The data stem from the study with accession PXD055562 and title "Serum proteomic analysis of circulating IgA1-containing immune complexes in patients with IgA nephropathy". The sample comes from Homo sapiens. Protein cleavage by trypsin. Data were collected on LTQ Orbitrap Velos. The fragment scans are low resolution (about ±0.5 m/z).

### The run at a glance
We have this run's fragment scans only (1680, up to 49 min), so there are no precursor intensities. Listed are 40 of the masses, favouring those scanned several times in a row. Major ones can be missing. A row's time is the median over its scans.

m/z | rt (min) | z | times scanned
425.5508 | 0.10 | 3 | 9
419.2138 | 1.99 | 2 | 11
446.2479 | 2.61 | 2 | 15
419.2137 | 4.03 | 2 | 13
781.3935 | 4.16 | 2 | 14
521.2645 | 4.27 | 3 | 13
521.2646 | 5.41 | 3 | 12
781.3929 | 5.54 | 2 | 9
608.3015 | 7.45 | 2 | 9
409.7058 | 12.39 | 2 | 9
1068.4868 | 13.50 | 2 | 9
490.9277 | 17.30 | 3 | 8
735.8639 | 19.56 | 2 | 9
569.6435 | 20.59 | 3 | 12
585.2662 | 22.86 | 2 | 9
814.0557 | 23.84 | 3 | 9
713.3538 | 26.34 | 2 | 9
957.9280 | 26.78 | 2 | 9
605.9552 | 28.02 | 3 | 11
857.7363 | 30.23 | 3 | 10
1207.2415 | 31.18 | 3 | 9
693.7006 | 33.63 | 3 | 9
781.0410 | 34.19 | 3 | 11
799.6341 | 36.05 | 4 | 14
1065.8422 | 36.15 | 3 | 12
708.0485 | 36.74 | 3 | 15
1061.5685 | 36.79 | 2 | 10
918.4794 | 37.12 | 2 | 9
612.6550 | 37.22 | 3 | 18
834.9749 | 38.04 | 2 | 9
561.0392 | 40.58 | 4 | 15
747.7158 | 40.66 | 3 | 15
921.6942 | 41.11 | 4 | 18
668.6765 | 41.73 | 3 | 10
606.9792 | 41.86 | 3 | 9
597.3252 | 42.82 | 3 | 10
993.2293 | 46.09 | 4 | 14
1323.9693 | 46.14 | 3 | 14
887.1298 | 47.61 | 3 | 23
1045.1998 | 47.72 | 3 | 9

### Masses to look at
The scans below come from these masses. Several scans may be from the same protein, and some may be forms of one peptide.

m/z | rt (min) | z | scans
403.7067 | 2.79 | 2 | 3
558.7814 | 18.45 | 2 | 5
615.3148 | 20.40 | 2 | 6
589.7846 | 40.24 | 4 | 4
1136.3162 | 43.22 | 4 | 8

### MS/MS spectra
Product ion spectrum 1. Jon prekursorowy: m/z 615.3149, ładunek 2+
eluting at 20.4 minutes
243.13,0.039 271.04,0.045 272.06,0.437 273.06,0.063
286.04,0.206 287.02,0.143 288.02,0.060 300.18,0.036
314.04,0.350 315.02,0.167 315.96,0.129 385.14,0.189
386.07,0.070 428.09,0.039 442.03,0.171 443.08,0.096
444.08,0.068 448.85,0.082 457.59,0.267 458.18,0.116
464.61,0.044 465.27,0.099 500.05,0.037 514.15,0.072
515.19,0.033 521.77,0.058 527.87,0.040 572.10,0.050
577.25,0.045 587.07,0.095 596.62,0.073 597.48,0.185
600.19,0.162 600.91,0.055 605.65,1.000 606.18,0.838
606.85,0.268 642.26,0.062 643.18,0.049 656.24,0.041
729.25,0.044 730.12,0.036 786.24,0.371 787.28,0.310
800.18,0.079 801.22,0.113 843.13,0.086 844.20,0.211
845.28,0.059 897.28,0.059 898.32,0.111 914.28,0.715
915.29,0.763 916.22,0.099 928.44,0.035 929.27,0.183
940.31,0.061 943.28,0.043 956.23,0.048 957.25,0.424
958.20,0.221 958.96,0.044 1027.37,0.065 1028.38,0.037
Leading candidate: AENETGLSRPR
Certainty: probable, 95%
Other possibilities: none close
Fragment assignments: 272.06 (y2); 428.09 (y3); 458.18 (y8++); 606.18 (prec-H2O++); 786.24 (y7); 897.28 (y8-H2O); 898.32 (y8-NH3); 915.29 (y8); 916.22 (y8 13C); 940.31 (b9-H2O); 1027.37 (a10)

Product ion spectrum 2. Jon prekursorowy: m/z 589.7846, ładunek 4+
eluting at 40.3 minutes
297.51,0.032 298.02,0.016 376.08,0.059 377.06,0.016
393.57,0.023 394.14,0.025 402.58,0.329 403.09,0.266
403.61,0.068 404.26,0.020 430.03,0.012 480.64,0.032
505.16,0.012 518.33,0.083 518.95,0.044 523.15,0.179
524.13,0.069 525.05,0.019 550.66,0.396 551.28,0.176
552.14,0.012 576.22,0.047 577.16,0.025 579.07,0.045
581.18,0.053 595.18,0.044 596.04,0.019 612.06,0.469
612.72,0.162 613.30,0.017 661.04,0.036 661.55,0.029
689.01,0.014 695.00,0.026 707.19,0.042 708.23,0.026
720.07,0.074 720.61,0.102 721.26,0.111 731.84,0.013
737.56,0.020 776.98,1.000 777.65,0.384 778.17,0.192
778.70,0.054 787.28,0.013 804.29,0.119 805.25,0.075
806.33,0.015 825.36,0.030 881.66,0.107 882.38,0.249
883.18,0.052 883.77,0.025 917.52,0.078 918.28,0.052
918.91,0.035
Leading candidate: WGGQEYSVTTLSEDDTVLDLK
Certainty: possible, 50%
Other possibilities: none of these, possible, 50%
Fragment assignments: 402.58 (y7++); 612.06 (b11++); 720.07 (b13++); 721.26 (b6); 777.65 (b14++)

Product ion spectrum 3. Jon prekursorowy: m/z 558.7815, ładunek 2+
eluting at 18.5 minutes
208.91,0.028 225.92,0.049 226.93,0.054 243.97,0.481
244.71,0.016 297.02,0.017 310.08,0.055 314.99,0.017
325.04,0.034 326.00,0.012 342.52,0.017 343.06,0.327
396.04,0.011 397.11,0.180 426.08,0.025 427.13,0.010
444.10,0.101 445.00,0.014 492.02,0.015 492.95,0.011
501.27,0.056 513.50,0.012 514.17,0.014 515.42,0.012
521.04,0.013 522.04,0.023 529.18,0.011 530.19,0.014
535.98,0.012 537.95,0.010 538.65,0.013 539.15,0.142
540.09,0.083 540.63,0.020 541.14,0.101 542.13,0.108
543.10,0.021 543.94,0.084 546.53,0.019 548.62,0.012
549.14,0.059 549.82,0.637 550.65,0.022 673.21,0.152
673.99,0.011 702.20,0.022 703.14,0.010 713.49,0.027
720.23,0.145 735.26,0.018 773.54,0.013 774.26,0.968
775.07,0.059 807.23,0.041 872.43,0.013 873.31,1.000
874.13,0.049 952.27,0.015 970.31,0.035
Leading candidate: DQVTLYSYK
Certainty: confident, 99%
Other possibilities: none close
Fragment assignments: 225.92 (b2-H2O); 226.93 (b2-NH3); 243.97 (b2); 310.08 (y2); 325.04 (b3-H2O); 343.06 (b3); 397.11 (y3); 426.08 (b4-H2O); 444.10 (b4); 445.00 (b4 13C); 501.27 (y8++); 539.15 (b5-H2O); 542.13 (y4-H2O); 549.82 (prec-H2O++); 673.21 (y5); 702.20 (b6-H2O); 720.23 (b6); 774.26 (y6); 775.07 (y6 13C); 807.23 (b7); 873.31 (y7); 874.13 (y7 13C); 970.31 (b8)

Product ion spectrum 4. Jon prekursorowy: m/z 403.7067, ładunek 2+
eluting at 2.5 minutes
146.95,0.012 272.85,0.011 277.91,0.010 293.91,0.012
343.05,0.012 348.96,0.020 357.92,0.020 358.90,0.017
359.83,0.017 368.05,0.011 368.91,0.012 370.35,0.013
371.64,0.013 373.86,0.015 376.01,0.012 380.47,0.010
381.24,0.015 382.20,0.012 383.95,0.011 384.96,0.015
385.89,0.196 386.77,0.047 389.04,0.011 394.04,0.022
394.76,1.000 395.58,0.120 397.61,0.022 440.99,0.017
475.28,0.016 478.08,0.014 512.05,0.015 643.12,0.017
Leading candidate: not identified

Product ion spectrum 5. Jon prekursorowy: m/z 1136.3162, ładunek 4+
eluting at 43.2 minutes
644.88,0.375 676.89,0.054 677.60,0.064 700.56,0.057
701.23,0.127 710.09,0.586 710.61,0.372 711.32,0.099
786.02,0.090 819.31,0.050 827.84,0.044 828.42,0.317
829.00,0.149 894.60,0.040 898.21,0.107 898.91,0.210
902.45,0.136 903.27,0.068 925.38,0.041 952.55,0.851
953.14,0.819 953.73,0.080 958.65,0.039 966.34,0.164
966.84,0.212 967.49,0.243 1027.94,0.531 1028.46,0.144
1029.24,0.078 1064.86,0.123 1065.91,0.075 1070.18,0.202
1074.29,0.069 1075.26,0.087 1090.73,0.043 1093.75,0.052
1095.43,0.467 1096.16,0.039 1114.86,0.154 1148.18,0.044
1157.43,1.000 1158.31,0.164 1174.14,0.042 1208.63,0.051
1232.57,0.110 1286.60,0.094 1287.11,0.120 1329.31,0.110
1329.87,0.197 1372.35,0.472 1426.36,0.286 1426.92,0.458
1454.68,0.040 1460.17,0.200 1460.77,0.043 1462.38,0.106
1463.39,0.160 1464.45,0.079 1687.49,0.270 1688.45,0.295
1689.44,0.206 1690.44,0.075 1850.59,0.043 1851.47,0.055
Leading candidate: unknown

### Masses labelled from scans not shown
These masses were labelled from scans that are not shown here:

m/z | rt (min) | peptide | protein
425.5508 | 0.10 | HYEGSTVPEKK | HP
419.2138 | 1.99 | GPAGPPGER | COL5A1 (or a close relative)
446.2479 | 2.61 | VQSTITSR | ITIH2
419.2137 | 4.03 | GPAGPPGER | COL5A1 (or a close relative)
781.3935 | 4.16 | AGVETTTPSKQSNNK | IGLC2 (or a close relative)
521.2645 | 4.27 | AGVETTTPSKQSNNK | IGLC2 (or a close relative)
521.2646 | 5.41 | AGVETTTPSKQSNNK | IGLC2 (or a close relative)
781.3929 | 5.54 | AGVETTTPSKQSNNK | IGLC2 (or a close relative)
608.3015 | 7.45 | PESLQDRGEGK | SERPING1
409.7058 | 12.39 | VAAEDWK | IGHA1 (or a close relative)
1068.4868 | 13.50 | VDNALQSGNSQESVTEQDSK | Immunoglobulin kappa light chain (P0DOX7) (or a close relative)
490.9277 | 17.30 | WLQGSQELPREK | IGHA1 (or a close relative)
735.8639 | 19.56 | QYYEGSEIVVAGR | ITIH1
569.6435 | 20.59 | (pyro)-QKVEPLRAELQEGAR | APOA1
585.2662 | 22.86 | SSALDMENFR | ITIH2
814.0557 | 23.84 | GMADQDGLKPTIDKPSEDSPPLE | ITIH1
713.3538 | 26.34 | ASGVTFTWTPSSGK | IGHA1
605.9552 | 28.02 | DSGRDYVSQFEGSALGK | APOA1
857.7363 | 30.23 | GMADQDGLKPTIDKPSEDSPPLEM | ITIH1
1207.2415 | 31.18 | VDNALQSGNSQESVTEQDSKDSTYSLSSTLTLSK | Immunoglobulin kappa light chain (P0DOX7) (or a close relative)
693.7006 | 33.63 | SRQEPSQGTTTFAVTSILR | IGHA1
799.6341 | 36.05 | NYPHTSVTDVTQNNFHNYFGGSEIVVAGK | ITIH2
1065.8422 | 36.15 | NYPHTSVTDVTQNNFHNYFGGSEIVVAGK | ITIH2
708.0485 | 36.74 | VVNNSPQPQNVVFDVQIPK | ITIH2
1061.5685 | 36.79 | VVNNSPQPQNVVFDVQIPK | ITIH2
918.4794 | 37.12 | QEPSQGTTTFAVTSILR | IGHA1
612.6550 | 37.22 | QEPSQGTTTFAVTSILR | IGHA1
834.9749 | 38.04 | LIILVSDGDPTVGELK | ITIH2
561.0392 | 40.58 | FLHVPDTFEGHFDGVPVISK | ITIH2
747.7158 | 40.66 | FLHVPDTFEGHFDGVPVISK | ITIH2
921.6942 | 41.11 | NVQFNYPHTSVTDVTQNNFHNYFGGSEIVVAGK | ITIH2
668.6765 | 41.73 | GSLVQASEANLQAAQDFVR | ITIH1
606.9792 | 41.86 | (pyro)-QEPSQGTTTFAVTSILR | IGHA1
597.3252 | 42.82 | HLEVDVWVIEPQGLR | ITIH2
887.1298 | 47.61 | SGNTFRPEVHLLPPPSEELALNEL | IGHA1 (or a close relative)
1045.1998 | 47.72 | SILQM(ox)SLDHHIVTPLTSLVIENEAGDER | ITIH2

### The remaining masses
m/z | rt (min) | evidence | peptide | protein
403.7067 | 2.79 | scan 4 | unlabelled | -
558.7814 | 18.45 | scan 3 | DQVTLYSYK | ITIH2
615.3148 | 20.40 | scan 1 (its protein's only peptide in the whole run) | AENETGLSRPR | TTN (rests on one peptide)
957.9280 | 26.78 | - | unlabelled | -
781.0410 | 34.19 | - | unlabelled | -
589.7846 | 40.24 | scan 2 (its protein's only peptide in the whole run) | WGGQEYSVTTLSEDDTVLDLK (only a guess) | UBLCP1, if the peptide is right (rests on one peptide)
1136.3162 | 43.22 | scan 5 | unlabelled | -
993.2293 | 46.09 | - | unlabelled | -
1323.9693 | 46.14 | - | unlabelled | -